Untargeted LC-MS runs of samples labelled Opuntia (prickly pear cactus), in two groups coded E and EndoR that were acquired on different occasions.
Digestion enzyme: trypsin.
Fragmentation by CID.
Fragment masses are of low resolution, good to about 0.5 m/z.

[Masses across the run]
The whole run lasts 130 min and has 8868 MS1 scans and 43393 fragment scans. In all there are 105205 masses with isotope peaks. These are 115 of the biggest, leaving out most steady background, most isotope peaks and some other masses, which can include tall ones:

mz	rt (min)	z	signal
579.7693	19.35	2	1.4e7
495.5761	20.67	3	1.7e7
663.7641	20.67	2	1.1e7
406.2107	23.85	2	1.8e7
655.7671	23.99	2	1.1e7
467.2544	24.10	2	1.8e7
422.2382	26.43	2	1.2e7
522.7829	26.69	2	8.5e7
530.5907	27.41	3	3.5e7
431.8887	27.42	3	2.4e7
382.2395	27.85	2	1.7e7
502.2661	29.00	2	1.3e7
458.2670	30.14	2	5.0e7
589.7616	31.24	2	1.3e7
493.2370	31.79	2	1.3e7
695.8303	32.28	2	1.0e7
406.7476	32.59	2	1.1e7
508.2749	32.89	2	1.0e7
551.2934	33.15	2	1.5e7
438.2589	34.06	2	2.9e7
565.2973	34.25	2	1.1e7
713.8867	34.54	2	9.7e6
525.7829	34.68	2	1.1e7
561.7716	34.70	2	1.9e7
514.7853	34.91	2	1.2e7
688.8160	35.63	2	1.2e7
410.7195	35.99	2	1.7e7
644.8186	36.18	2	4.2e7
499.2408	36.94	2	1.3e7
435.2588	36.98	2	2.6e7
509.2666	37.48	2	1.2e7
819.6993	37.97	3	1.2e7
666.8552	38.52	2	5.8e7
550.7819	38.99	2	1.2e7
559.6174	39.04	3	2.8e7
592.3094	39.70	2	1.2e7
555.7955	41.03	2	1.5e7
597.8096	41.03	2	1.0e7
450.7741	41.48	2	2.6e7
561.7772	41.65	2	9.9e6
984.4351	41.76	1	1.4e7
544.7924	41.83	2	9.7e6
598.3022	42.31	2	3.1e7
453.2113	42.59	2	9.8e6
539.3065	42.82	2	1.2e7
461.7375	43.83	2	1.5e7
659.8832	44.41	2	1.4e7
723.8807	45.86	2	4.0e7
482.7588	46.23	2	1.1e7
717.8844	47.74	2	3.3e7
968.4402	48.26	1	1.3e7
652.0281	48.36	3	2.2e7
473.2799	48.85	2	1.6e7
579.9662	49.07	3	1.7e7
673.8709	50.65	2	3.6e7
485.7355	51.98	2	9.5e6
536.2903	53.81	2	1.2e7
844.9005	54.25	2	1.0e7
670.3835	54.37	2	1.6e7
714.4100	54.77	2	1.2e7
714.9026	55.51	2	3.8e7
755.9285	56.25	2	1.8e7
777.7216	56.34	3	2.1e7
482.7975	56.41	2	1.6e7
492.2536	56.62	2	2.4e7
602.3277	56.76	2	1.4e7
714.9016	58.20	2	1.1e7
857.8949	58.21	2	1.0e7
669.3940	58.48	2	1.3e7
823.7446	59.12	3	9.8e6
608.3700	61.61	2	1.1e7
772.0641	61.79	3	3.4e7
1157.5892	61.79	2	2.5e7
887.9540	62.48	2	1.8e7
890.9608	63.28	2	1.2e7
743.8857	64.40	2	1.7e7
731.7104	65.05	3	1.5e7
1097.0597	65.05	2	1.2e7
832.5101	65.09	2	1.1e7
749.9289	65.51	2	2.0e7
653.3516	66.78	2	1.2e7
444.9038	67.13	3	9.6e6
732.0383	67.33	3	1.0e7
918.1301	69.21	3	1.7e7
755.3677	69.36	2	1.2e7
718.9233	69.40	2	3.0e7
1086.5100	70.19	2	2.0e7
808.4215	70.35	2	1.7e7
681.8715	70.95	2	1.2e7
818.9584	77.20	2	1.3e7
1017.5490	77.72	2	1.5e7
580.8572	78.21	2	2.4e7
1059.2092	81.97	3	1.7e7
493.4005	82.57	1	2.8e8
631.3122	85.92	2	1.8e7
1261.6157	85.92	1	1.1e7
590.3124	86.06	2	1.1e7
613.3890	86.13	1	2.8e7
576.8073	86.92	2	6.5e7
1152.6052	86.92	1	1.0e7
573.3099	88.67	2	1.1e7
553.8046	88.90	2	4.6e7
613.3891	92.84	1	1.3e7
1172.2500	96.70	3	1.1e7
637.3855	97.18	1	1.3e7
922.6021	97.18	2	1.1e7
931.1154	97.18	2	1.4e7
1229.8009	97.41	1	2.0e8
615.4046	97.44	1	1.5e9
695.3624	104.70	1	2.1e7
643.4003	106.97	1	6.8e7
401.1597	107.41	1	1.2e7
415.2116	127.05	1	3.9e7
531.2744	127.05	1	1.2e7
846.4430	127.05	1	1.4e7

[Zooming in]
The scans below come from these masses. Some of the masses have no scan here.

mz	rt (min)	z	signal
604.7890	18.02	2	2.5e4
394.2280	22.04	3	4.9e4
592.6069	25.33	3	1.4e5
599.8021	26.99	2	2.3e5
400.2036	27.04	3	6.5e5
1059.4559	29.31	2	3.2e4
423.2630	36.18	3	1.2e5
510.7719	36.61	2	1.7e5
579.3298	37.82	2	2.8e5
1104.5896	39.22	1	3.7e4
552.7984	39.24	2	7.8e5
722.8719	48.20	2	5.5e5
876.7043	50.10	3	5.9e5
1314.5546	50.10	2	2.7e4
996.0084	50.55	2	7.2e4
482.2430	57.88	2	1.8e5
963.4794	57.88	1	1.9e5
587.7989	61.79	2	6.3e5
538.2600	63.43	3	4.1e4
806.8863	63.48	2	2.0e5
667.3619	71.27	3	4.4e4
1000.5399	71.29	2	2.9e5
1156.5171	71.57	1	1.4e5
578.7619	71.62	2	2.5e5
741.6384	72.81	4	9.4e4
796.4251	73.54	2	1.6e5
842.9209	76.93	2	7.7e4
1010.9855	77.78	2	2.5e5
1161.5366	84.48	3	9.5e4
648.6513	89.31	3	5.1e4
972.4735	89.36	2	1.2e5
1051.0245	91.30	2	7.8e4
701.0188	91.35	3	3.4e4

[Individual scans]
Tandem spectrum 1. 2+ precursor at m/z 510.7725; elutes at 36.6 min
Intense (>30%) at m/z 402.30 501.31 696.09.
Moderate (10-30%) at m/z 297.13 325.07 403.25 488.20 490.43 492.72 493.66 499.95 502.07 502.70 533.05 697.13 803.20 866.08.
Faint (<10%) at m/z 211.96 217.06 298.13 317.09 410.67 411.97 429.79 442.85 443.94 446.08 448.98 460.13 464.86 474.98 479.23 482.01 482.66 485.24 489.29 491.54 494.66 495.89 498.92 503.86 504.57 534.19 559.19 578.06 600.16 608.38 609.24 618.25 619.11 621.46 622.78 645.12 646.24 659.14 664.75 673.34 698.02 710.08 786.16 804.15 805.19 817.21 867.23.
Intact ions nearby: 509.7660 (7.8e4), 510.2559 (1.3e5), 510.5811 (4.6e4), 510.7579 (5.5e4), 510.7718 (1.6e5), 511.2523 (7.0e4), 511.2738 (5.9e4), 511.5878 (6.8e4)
Ions assigned:
ion	m/z
y3+ +IGK	317.09
y5+ +TD	533.05
y6+ +Y	696.09
y8+ +GL	866.08
b3+ +GPG	211.96
b4+ +L	325.07
b5+ +Y	488.20
b8+ +TDI	817.21
a4+	297.13
precursor-H2O++	501.31
b5+ 13C	489.29
y5+ 13C	534.19
y6+ 13C	697.13
y8+ 13C	867.23
Peptide matches:
- GPGLYTDIGK (0.65)
- GPGLYSEIGK (0.10)
- other (0.25)
The evidence is split between these peptides.

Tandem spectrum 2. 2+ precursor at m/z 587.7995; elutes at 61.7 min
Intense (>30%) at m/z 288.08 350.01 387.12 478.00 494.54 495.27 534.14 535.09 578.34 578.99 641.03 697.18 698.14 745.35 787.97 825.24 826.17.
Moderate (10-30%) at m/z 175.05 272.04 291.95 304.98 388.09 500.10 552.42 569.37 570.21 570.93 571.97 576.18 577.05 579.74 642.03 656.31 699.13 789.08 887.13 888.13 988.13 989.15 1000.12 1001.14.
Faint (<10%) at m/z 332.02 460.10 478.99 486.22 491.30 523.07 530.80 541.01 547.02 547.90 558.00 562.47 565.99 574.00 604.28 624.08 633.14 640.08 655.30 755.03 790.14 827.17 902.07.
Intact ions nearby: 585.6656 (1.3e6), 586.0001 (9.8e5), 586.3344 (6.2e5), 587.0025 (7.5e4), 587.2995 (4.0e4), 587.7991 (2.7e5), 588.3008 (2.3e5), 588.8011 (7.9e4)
Ions assigned:
ion	m/z
y1+ +R	175.05
y2+ +L	288.08
y3+ +V	387.12
y4+ +F	534.14
y5+ +Y	697.18
y6+ +Q	825.24
y7+ +Y	988.13
y7++	494.54
b3+ +DAY	350.01
b4+ +Q	478.00
b5+ +Y	641.03
b6+ +F	787.97
b7+ +V	887.13
b8+ +L	1000.12
b3-H2O+	332.02
b4-H2O+	460.10
b5-NH3+	624.08
precursor-H2O++	578.34
y3+ 13C	388.09
b4+ 13C	478.99
b5+ 13C	642.03
b6+ 13C	789.08
y6+ 13C	826.17
b7+ 13C	888.13
y7+ 13C	989.15
b8+ 13C	1001.14
Peptide matches:
- DAYQYFVLR (0.99)

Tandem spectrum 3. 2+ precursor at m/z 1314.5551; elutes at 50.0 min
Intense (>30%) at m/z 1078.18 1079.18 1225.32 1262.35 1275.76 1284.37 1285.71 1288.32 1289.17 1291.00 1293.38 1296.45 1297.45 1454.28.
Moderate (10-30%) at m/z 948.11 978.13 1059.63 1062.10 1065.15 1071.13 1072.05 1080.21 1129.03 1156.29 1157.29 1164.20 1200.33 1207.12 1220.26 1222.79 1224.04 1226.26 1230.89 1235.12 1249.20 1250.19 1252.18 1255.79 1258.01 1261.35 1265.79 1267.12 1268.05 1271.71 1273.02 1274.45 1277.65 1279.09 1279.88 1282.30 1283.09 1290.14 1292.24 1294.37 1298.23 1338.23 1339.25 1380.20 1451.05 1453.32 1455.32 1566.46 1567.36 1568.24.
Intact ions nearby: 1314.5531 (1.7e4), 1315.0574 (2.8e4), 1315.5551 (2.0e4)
Ions assigned:
ion	m/z
y9+	1078.18
y10+ +F	1225.32
y11+ +L	1338.23
y12+ +D	1453.32
y13+ +I	1566.46
b11+	1062.10
y9+ 13C	1079.18
y10+ 13C	1226.26
y11+ 13C	1339.25
Peptide matches:
- ASAAADDDDDDIDLFGEETEEEKK (0.90)

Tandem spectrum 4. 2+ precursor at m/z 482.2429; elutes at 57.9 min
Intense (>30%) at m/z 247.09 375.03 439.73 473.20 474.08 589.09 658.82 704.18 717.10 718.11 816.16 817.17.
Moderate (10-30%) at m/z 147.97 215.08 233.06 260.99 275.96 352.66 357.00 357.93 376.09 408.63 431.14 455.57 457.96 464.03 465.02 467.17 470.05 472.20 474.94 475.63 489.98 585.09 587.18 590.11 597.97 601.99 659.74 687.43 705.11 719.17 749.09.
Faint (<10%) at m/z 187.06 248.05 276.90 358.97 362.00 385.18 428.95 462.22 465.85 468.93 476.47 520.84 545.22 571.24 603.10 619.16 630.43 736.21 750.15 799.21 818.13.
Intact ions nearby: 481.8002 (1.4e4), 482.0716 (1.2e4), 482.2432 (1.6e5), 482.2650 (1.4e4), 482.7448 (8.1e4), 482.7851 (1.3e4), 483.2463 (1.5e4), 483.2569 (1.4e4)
Ions assigned:
ion	m/z
y1+ +E	147.97
y2+ +V	247.09
y3+ +Q	375.03
y4+ +V	474.08
y5+ +Q	601.99
y6+ +F	749.09
b2+ +DV	215.08
b3+ +F	362.00
b4+ +Q	489.98
b5+ +V	589.09
b6+ +Q	717.10
b7+ +V	816.16
y3-H2O+	357.00
y3-NH3+	357.93
y5-NH3+	585.09
b7-NH3+	799.21
precursor-H2O++	473.20
y3+ 13C	376.09
y4+ 13C	474.94
b5+ 13C	590.11
y5+ 13C	603.10
b6+ 13C	718.11
y6+ 13C	750.15
b7+ 13C	817.17
Peptide matches:
- DVFQVQVE (0.99)

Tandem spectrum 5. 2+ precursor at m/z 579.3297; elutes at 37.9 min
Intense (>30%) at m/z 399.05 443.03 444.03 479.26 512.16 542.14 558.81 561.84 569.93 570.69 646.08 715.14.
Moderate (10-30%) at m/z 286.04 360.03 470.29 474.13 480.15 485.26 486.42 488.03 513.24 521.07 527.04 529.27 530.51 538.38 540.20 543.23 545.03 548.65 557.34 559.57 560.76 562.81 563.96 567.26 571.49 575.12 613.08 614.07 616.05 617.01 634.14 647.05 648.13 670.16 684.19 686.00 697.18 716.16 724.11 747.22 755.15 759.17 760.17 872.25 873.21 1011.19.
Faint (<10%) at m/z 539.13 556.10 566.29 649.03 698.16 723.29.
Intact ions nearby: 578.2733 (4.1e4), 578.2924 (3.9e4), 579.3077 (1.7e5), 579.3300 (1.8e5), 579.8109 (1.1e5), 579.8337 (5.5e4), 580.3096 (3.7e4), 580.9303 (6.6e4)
Ions assigned:
ion	m/z
y3+ +NVK	360.03
y4+ +Q	488.03
y5+ +S	575.12
y6+ +A	646.08
y7+ +L	759.17
y8+ +L	872.25
b3+ +DAV	286.04
b4+ +L	399.05
b5+ +L	512.16
b7+ +AS	670.16
b10+ +QNV	1011.19
precursor-H2O++	569.93
b5+ 13C	513.24
y6+ 13C	647.05
y7+ 13C	760.17
y8+ 13C	873.21
Peptide matches:
- DAVLLASQNVK (0.99)

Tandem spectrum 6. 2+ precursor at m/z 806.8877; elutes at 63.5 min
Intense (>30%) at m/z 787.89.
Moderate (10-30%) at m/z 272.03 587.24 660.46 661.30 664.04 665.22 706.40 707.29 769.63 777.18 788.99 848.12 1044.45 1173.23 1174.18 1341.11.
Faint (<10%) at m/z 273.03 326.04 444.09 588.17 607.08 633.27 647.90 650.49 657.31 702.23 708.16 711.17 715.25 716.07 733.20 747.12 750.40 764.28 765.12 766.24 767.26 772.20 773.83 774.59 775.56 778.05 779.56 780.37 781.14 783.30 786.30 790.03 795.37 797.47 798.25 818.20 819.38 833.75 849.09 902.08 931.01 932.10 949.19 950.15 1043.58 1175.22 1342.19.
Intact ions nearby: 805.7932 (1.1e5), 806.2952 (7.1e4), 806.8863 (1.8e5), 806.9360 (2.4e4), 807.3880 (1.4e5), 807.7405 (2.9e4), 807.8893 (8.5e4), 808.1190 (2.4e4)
Ions assigned:
ion	m/z
y2+ +PR	272.03
y4+ +GD	444.09
y5+ +Y	607.08
y6+ +G	664.04
y7+ +L	777.18
y8+ +A	848.12
y11+ +PEV	1173.23
y11++	587.24
y12++ +F	660.46
b6+	765.12
b8+ +AL	949.19
b12+	1341.11
b5-H2O+	647.90
b6-H2O+	747.12
b7-H2O+	818.20
y7+ 13C	778.05
y8+ 13C	849.09
b8+ 13C	950.15
y11+ 13C	1174.18
b12+ 13C	1342.19
Peptide matches:
- EYFPEVALGYGDPR (0.99)

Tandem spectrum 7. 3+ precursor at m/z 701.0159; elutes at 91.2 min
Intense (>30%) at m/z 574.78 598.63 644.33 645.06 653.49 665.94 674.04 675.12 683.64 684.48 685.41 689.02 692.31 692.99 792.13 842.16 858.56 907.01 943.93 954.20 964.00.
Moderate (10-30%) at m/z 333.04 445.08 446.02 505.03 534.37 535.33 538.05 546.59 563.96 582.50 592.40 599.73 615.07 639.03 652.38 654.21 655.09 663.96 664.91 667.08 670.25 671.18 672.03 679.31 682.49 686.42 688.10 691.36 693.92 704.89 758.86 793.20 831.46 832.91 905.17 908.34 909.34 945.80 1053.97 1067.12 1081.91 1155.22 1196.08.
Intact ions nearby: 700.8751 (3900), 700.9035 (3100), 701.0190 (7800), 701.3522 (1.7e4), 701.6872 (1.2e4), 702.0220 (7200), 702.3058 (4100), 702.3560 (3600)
Ions assigned:
ion	m/z
y4+	563.96
y5+ +E	692.99
y6+ +V	792.13
y7+ +L	905.17
y9++ +LE	574.78
y14++	858.56
y15++ +V	908.34
y16++ +A	943.93
b6+	615.07
b9+ +PEL	954.20
b10+ +L	1067.12
b10++	534.37
b11++ +E	598.63
b12++ +L	655.09
b13++ +V	704.89
b16++ +EM(+15.99)E	907.01
b17++ +L	964.00
y5+ 13C	693.92
y6+ 13C	793.20
Peptide matches:
- VDAVDDPELLELVEM(+15.99)ELR (0.99)

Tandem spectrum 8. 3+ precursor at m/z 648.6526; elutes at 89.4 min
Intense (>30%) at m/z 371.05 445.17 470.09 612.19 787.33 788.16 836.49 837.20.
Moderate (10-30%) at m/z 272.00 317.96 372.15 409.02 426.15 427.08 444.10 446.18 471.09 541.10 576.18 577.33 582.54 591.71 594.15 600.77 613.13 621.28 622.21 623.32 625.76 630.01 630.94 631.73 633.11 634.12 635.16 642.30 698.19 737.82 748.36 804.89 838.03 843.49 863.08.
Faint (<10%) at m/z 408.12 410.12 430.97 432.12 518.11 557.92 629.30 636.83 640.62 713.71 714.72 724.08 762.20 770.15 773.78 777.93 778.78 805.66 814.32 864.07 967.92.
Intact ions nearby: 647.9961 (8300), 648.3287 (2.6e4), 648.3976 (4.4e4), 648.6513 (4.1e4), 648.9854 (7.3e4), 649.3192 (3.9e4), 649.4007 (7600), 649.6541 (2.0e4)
Ions assigned:
ion	m/z
y2+ +PR	272.00
y3+ +V	371.05
y4+ +V	470.09
y5+ +Y	633.11
y6+ +E	762.20
y7++ +T	432.12
y12++	713.71
b2+ +DW(+15.99)	317.96
b3+ +L	430.97
b4+ +S	518.11
b9++	541.10
b10++ +T	591.71
b12++ +EY	737.82
b13++ +V	787.33
b14++ +V	836.49
y3+ 13C	372.15
y4+ 13C	471.09
Peptide matches:
- DW(+15.99)LSSYEALTEYVVPR (0.70)
- other (0.30)

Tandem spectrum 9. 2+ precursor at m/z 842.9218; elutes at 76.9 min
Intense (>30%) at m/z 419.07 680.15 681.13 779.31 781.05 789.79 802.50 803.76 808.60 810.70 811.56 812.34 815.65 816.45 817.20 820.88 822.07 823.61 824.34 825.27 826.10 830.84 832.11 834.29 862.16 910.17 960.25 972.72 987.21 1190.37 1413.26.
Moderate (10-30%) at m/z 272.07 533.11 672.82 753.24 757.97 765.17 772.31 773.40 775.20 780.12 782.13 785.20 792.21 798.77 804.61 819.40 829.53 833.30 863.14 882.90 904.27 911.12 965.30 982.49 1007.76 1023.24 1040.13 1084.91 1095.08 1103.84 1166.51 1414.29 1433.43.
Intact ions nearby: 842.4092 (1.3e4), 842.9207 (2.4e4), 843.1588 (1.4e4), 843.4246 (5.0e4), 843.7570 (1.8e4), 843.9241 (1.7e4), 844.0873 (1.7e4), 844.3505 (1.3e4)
Ions assigned:
ion	m/z
y2+ +PR	272.07
y3+ +F	419.07
y4+ +N	533.11
y5+ +F	680.15
y6+ +T	781.05
y7+ +E	910.17
y8+ +L	1023.24
b7+	775.20
b8+ +E	904.27
b12+	1413.26
b7-NH3+	757.97
b9-H2O+	987.21
y6+ 13C	782.13
y7+ 13C	911.12
b12+ 13C	1414.29
Peptide matches:
- LNAYEALETFNFPR (0.90)

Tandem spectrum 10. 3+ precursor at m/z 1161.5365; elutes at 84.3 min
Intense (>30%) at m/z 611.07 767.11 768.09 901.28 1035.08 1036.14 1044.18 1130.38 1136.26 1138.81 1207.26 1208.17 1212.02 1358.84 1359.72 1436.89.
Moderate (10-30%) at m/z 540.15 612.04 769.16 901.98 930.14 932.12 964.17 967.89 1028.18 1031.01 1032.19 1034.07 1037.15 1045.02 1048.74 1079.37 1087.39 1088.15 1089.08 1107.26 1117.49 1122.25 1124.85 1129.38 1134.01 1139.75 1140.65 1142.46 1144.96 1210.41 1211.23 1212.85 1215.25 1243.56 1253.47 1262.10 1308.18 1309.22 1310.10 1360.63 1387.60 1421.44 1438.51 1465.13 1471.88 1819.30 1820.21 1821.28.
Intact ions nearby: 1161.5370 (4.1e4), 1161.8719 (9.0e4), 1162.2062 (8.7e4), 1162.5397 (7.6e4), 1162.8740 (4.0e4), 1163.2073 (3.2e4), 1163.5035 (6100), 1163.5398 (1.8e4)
Ions assigned:
ion	m/z
y4+	540.15
y5+ +A	611.07
y7+ +GV	767.11
y8+ +Y	930.14
y9+ +N	1044.18
y10+ +Y	1207.26
y11+ +T	1308.18
y12+ +L	1421.44
y16++	932.12
b9+	1034.07
b20++	1138.81
b23++ +YNY	1358.84
b25++ +GV	1436.89
b26++ +A	1471.88
b16-H2O++	901.28
b20-H2O++	1129.38
y9+ 13C	1045.02
y11+ 13C	1309.22
Peptide matches:
- YTIAM(+15.99)M(+15.99)GYAPEEETTVLELTYNYGVAEYTK (0.90)

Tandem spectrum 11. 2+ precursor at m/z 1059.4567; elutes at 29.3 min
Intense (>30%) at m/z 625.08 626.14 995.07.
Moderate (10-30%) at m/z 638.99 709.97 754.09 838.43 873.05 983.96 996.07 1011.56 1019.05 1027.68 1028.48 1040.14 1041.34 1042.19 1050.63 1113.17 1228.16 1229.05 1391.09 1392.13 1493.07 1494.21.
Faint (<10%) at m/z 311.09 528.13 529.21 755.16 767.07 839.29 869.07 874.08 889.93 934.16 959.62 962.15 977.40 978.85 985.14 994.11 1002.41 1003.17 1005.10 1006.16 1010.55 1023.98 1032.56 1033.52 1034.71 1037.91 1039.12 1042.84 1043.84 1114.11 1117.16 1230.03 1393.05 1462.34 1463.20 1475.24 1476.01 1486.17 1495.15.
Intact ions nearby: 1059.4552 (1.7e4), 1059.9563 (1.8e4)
Ions assigned:
ion	m/z
y5+	528.13
y6+ +P	625.08
y7+ +E	754.09
y8+ +D	869.07
y9+ +D	983.96
y10+ +E	1113.17
y11+ +D	1228.16
y12+ +Y	1391.09
y13+ +A	1462.34
y17++	959.62
y18++ +A	995.07
b8+	889.93
b9+ +D	1005.10
b13+	1493.07
b6-NH3+	638.99
b7-NH3+	709.97
b8-NH3+	873.05
b10-NH3+	1117.16
b13-H2O+	1475.24
y6+ 13C	626.14
y7+ 13C	755.16
b8-NH3+ 13C	874.08
y9+ 13C	985.14
y10+ 13C	1114.11
y11+ 13C	1229.05
y12+ 13C	1392.13
b13+ 13C	1494.21
Peptide matches:
- QAQAQEAYDEDDEPPGAQR (0.99)

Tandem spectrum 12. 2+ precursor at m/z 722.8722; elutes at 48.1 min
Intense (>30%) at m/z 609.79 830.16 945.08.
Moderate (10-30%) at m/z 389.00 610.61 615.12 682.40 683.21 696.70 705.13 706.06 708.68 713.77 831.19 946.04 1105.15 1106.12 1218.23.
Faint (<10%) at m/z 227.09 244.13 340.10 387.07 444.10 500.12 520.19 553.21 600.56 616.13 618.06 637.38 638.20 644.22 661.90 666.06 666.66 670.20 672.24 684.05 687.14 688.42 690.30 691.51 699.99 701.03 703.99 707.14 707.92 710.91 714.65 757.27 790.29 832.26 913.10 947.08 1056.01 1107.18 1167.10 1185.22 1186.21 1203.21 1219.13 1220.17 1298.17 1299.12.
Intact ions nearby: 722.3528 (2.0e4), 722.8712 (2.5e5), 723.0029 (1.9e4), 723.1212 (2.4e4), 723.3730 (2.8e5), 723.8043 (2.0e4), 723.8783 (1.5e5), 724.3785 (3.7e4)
Ions assigned:
ion	m/z
y3+ +EIK	389.00
y5+ +TQ	618.06
y7+ +PD	830.16
y8+ +D	945.08
y9+ +C(+57.02)	1105.15
y9++	553.21
y10+ +L	1218.23
y10++	609.79
y11++ +L	666.06
b2+ +LL	227.09
b3+ +L	340.10
b5+ +C(+57.02)D	615.12
b10+	1185.22
precursor-H2O++	713.77
b5+ 13C	616.13
y7+ 13C	831.19
y8+ 13C	946.04
y9+ 13C	1106.12
b10+ 13C	1186.21
y10+ 13C	1219.13
Peptide matches:
- LLLC(+57.02)DPDTQEIK (0.99)

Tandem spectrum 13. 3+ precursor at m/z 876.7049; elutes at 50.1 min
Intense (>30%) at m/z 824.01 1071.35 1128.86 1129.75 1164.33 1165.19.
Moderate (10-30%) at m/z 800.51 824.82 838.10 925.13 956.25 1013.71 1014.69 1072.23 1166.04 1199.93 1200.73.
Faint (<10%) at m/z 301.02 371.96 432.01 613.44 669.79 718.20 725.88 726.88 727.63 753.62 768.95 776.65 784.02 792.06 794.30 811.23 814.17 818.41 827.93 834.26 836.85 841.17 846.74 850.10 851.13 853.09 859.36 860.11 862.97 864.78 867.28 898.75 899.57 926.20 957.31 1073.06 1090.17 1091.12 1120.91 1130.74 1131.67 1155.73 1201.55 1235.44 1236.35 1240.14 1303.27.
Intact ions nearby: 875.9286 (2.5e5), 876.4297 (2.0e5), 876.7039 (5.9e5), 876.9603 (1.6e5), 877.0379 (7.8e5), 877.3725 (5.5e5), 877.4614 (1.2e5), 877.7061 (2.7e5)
Ions assigned:
ion	m/z
y13++	784.02
y16++ +DDD	956.25
y17++ +D	1013.71
y18++ +D	1071.35
y19++ +D	1128.86
y20++ +A	1164.33
y21++ +A	1199.93
y21+++	800.51
y22++ +A	1235.44
y22+++	824.01
y23+++ +S	853.09
b4+	301.02
Peptide matches:
- ASAAADDDDDDIDLFGEETEEEKK (0.99)

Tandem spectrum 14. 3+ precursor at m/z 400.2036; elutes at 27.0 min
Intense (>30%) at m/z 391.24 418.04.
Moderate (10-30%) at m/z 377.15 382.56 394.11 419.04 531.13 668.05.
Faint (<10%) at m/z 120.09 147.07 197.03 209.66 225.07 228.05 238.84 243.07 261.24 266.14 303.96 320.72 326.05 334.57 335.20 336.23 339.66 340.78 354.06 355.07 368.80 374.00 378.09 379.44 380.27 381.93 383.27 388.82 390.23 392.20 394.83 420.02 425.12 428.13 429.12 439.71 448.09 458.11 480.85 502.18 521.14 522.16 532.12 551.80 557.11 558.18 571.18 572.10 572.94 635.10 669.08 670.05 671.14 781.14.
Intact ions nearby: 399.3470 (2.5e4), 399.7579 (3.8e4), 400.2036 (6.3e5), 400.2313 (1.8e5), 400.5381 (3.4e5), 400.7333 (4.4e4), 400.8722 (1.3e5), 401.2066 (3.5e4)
Ions assigned:
ion	m/z
y3+ +NER	418.04
y3++	209.66
y4+ +L	531.13
y4++	266.14
y5++ +F	339.66
b5+	521.14
b6+ +F	668.05
b6++	334.57
b7++ +L	391.24
b8++ +N	448.09
b7-NH3++ or b7-H2O++	382.56
precursor-H2O+++	394.11
y3+ 13C	419.04
y4+ 13C	532.12
b6+ 13C	669.08
Peptide matches:
- THPANFLNER (0.99)

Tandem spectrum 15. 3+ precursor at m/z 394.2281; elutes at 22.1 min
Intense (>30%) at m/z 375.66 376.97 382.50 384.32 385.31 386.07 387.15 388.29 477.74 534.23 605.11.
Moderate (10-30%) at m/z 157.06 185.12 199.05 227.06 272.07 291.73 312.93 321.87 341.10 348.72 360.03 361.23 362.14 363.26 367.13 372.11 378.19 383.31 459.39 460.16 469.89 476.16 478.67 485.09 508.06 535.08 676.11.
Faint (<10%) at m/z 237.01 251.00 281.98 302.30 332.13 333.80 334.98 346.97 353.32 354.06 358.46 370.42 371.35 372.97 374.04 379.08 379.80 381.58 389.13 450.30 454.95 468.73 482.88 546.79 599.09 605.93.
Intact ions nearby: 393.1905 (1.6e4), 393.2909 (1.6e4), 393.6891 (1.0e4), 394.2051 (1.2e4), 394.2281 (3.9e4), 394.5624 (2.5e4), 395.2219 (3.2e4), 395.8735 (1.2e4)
Ions assigned:
ion	m/z
y2+ +PR	272.07
y3+ +N	386.07
y4+ +V	485.09
y8++	477.74
y9++ +I	534.23
b2+ +II	227.06
b5+ +KDE	599.09
b6++ +P	348.72
y8-H2O++	468.73
a2+	199.05
precursor-H2O+++	388.29
Peptide matches:
- IIKDEPVNPR (0.99)

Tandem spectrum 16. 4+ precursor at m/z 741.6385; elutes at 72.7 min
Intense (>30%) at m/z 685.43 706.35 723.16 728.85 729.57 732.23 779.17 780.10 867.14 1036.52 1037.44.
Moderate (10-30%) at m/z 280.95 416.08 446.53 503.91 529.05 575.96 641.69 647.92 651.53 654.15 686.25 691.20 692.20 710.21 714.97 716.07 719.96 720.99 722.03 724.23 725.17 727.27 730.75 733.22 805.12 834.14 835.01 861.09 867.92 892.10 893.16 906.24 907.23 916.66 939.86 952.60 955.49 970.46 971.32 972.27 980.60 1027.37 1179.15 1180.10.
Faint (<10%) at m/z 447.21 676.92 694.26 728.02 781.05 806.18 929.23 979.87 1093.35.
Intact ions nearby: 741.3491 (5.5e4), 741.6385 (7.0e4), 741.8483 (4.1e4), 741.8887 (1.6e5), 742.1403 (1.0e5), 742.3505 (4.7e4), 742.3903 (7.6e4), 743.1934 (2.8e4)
Ions assigned:
ion	m/z
y6+	722.03
y7+ +G	779.17
y8+ +I	892.10
y8++	446.53
y15++	835.01
y17++ +LQ	955.49
b7+	694.26
b17++	929.23
b18++ +T	979.87
b19++ +L	1036.52
b20+++ +I	728.85
b24+++	867.14
b8-H2O+	805.12
b19-H2O++	1027.37
y7+ 13C	780.10
y8+ 13C	893.16
Peptide matches:
- AASHITLEC(+57.02)ALQTHPNITLIGEEVFAK (0.90)

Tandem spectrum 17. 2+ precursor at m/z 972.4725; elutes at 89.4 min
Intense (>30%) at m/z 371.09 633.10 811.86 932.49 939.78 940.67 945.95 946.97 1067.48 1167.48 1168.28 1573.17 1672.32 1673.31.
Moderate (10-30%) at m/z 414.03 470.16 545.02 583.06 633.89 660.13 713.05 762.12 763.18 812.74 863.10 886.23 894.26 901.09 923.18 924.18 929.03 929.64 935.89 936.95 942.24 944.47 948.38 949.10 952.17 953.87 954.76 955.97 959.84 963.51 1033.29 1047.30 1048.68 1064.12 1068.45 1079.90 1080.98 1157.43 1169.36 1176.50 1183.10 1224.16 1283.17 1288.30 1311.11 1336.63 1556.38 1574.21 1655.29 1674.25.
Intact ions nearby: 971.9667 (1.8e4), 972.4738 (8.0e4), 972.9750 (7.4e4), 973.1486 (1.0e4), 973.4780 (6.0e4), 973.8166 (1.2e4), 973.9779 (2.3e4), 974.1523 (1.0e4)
Ions assigned:
ion	m/z
y3+ +VPR	371.09
y4+ +V	470.16
y5+ +Y	633.10
y6+ +E	762.12
y7+ +T	863.10
y9+ +AL	1047.30
y10+ +E	1176.50
b14+	1672.32
precursor-H2O++	963.51
b14+ 13C	1673.31
Peptide matches:
- DW(+15.99)LSSYEALTEYVVPR (0.35)
- other (0.65)

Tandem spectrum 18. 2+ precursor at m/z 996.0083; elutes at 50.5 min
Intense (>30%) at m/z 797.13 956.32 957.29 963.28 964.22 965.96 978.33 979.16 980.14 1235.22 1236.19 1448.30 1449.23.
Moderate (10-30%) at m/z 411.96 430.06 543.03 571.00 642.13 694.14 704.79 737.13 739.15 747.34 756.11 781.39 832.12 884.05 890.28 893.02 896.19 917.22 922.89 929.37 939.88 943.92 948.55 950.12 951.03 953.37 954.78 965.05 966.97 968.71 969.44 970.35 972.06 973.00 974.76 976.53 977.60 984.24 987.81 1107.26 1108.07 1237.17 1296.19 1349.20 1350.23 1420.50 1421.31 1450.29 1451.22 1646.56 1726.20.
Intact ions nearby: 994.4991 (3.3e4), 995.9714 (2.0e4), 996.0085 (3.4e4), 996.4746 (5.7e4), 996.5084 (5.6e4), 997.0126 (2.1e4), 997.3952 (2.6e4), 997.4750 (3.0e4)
Ions assigned:
ion	m/z
y6+	694.14
y8+ +AQ	893.02
y9+ +A	964.22
y12+ +PSS	1235.22
y13+ +N	1349.20
y14+ +A	1420.50
b5+	571.00
b6+ +A	642.13
b7+ +N	756.11
b16+	1646.56
b7-NH3+	739.15
a5+	543.03
y9+ 13C	965.05
y12+ 13C	1236.19
y13+ 13C	1350.23
y14+ 13C	1421.31
Peptide matches:
- SLEQIANPSSAAQYSVTPK (0.90)

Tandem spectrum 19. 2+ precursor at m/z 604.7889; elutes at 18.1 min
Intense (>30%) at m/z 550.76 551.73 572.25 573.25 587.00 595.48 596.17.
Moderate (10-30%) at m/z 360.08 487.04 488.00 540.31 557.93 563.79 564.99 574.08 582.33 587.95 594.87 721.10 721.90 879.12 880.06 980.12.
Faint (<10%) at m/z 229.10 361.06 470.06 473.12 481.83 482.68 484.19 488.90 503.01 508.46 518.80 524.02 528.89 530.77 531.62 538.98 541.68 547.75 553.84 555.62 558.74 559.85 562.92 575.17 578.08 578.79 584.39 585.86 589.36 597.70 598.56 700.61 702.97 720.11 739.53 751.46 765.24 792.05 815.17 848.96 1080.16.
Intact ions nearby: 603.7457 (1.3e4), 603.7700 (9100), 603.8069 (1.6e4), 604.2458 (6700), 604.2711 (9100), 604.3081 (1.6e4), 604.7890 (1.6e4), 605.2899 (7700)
Ions assigned:
ion	m/z
y3+ +GQR	360.08
y4+ +I	473.12
y6+ +M(+15.99)T	721.10
y7+ +A	792.05
y8+ +S	879.12
y9+ +T	980.12
y10++ +N	547.75
b8+	848.96
b5-H2O+	470.06
precursor-H2O++	595.48
y8+ 13C	880.06
Peptide matches:
- NNTSAM(+15.99)TIGQR (0.99)

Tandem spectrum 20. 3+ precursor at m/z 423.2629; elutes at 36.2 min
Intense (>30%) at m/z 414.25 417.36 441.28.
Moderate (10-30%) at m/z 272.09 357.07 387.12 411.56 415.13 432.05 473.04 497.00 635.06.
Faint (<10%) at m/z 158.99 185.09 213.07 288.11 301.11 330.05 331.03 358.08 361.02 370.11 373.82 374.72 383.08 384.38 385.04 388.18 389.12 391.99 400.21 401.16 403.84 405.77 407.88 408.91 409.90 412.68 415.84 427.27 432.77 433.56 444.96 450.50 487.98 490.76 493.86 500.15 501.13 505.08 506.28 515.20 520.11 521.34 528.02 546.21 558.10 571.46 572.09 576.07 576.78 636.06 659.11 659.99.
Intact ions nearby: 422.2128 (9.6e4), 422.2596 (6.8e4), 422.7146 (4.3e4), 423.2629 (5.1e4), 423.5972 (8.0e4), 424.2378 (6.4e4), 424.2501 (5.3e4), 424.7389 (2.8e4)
Ions assigned:
ion	m/z
y2+ +IR	288.11
b9++	441.28
y3+ or y7++	387.12
precursor-H2O+++	417.36
Peptide matches:
- KPVVAGDTLVIR (0.90)

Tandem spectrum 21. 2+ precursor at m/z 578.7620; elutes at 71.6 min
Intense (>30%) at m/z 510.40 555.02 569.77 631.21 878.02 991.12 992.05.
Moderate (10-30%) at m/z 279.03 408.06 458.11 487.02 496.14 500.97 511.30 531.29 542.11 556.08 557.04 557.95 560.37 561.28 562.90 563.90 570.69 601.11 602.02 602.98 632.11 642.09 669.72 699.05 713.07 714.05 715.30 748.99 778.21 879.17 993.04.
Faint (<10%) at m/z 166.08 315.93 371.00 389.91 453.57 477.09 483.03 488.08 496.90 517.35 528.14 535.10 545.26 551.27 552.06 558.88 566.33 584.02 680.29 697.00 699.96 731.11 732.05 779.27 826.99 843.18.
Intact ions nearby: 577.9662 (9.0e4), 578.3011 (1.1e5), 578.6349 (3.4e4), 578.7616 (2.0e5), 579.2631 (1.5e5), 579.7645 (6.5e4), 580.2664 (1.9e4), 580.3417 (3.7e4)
Ions assigned:
ion	m/z
y1+ +F	166.08
y2+ +L	279.03
y3+ +E	408.06
y4+ +F	555.02
y5+ +S	642.09
y6+ +G	699.05
y8+ +GS	843.18
b4+	371.00
b5+ +S	458.11
b7+ +GS	602.02
b8+ +F	748.99
b9+ +E	878.02
b10+ +L	991.12
y3-H2O+	389.91
b7-H2O+	584.02
b8-H2O+	731.11
precursor-H2O++	569.77
y4+ 13C	556.08
b7+ 13C	602.98
y6+ 13C	699.96
b9+ 13C	879.17
b10+ 13C	992.05
Peptide matches:
- ESPGSGSFELF (0.99)

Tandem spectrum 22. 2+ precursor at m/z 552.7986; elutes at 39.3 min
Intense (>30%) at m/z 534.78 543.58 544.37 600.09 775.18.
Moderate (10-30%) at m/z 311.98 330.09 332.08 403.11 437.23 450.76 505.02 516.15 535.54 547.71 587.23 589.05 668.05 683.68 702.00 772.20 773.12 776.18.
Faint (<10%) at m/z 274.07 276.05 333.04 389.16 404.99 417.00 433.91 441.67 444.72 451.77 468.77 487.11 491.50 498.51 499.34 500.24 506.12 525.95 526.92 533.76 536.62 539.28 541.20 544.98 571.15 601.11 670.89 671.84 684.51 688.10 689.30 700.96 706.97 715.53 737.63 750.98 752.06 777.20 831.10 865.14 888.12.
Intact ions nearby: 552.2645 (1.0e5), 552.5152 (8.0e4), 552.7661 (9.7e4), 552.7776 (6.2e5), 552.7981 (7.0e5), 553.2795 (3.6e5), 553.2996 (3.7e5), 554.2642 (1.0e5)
Ions assigned:
ion	m/z
y3+ +NAK	332.08
y4+ +A	403.11
y5+ +I	516.15
y6+ +A	587.23
y7+ +T	688.10
y8+ +S	775.18
y9++ +I	444.72
b3+ +DTI	330.09
b4+ +S	417.00
b6+ +TA	589.05
b8+ +IA	773.12
b3-H2O+	311.98
b6-H2O+	571.15
a4+	389.16
precursor-H2O++	543.58
y8+ 13C	776.18
Peptide matches:
- DTISTAIANAK (0.99)

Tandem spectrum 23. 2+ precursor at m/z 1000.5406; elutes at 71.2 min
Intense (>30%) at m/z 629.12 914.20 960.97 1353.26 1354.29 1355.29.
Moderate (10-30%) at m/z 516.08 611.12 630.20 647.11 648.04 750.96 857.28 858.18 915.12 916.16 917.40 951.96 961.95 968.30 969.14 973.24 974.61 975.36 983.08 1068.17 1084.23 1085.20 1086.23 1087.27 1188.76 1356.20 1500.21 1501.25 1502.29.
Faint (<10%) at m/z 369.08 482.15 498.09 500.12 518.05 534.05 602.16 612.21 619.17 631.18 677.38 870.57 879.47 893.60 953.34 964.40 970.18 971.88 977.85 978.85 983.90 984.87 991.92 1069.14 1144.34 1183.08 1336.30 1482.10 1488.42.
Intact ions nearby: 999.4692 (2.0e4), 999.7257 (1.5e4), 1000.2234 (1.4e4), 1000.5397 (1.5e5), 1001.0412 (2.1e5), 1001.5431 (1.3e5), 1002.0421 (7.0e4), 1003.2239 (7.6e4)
Ions assigned:
ion	m/z
y5+	518.05
y8+ +PEI	857.28
y9+ +G	914.20
y11+ +GI	1084.23
y14+ +PGD	1353.26
y14++	677.38
y15++ +F	750.96
b5+	500.12
b6+ +F	647.11
b10+	973.24
b11+ +I	1086.23
y14-NH3+	1336.30
b4-H2O+	369.08
b5-H2O+	482.15
b11-H2O+	1068.17
a6+	619.17
b6-H2O+ or y13++	629.12
b6+ 13C	648.04
y9+ 13C	915.12
b11-H2O+ 13C	1069.14
y11+ 13C	1085.20
y14+ 13C	1354.29
Peptide matches:
- ITATLFPGDGIGPEIANSVK (0.99)

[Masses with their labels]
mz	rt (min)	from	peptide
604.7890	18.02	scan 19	NNTSAM(+15.99)TIGQR
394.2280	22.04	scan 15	IIKDEPVNPR
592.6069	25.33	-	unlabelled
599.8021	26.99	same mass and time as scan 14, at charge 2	THPANFLNER
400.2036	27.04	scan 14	THPANFLNER
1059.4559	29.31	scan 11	QAQAQEAYDEDDEPPGAQR
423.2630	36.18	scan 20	KPVVAGDTLVIR
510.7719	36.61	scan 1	GPGLYTDIGK (uncertain)
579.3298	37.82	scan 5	DAVLLASQNVK
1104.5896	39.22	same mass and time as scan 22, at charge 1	DTISTAIANAK
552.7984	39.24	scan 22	DTISTAIANAK
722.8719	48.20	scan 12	LLLC(+57.02)DPDTQEIK
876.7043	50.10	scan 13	ASAAADDDDDDIDLFGEETEEEKK
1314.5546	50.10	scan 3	ASAAADDDDDDIDLFGEETEEEKK
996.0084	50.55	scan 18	SLEQIANPSSAAQYSVTPK
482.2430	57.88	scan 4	DVFQVQVE
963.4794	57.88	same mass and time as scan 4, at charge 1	DVFQVQVE
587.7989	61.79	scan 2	DAYQYFVLR
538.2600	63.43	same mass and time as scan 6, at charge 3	EYFPEVALGYGDPR
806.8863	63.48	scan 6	EYFPEVALGYGDPR
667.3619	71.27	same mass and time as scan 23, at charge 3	ITATLFPGDGIGPEIANSVK
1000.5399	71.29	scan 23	ITATLFPGDGIGPEIANSVK
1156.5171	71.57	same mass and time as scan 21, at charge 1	ESPGSGSFELF
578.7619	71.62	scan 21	ESPGSGSFELF
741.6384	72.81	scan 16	AASHITLEC(+57.02)ALQTHPNITLIGEEVFAK
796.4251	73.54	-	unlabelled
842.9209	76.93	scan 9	LNAYEALETFNFPR
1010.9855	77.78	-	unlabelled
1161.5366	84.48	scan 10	YTIAM(+15.99)M(+15.99)GYAPEEETTVLELTYNYGVAEYTK
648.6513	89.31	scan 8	DW(+15.99)LSSYEALTEYVVPR (uncertain)
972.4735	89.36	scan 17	DW(+15.99)LSSYEALTEYVVPR (only a guess)
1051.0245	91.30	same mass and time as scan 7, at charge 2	VDAVDDPELLELVEM(+15.99)ELR
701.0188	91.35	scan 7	VDAVDDPELLELVEM(+15.99)ELR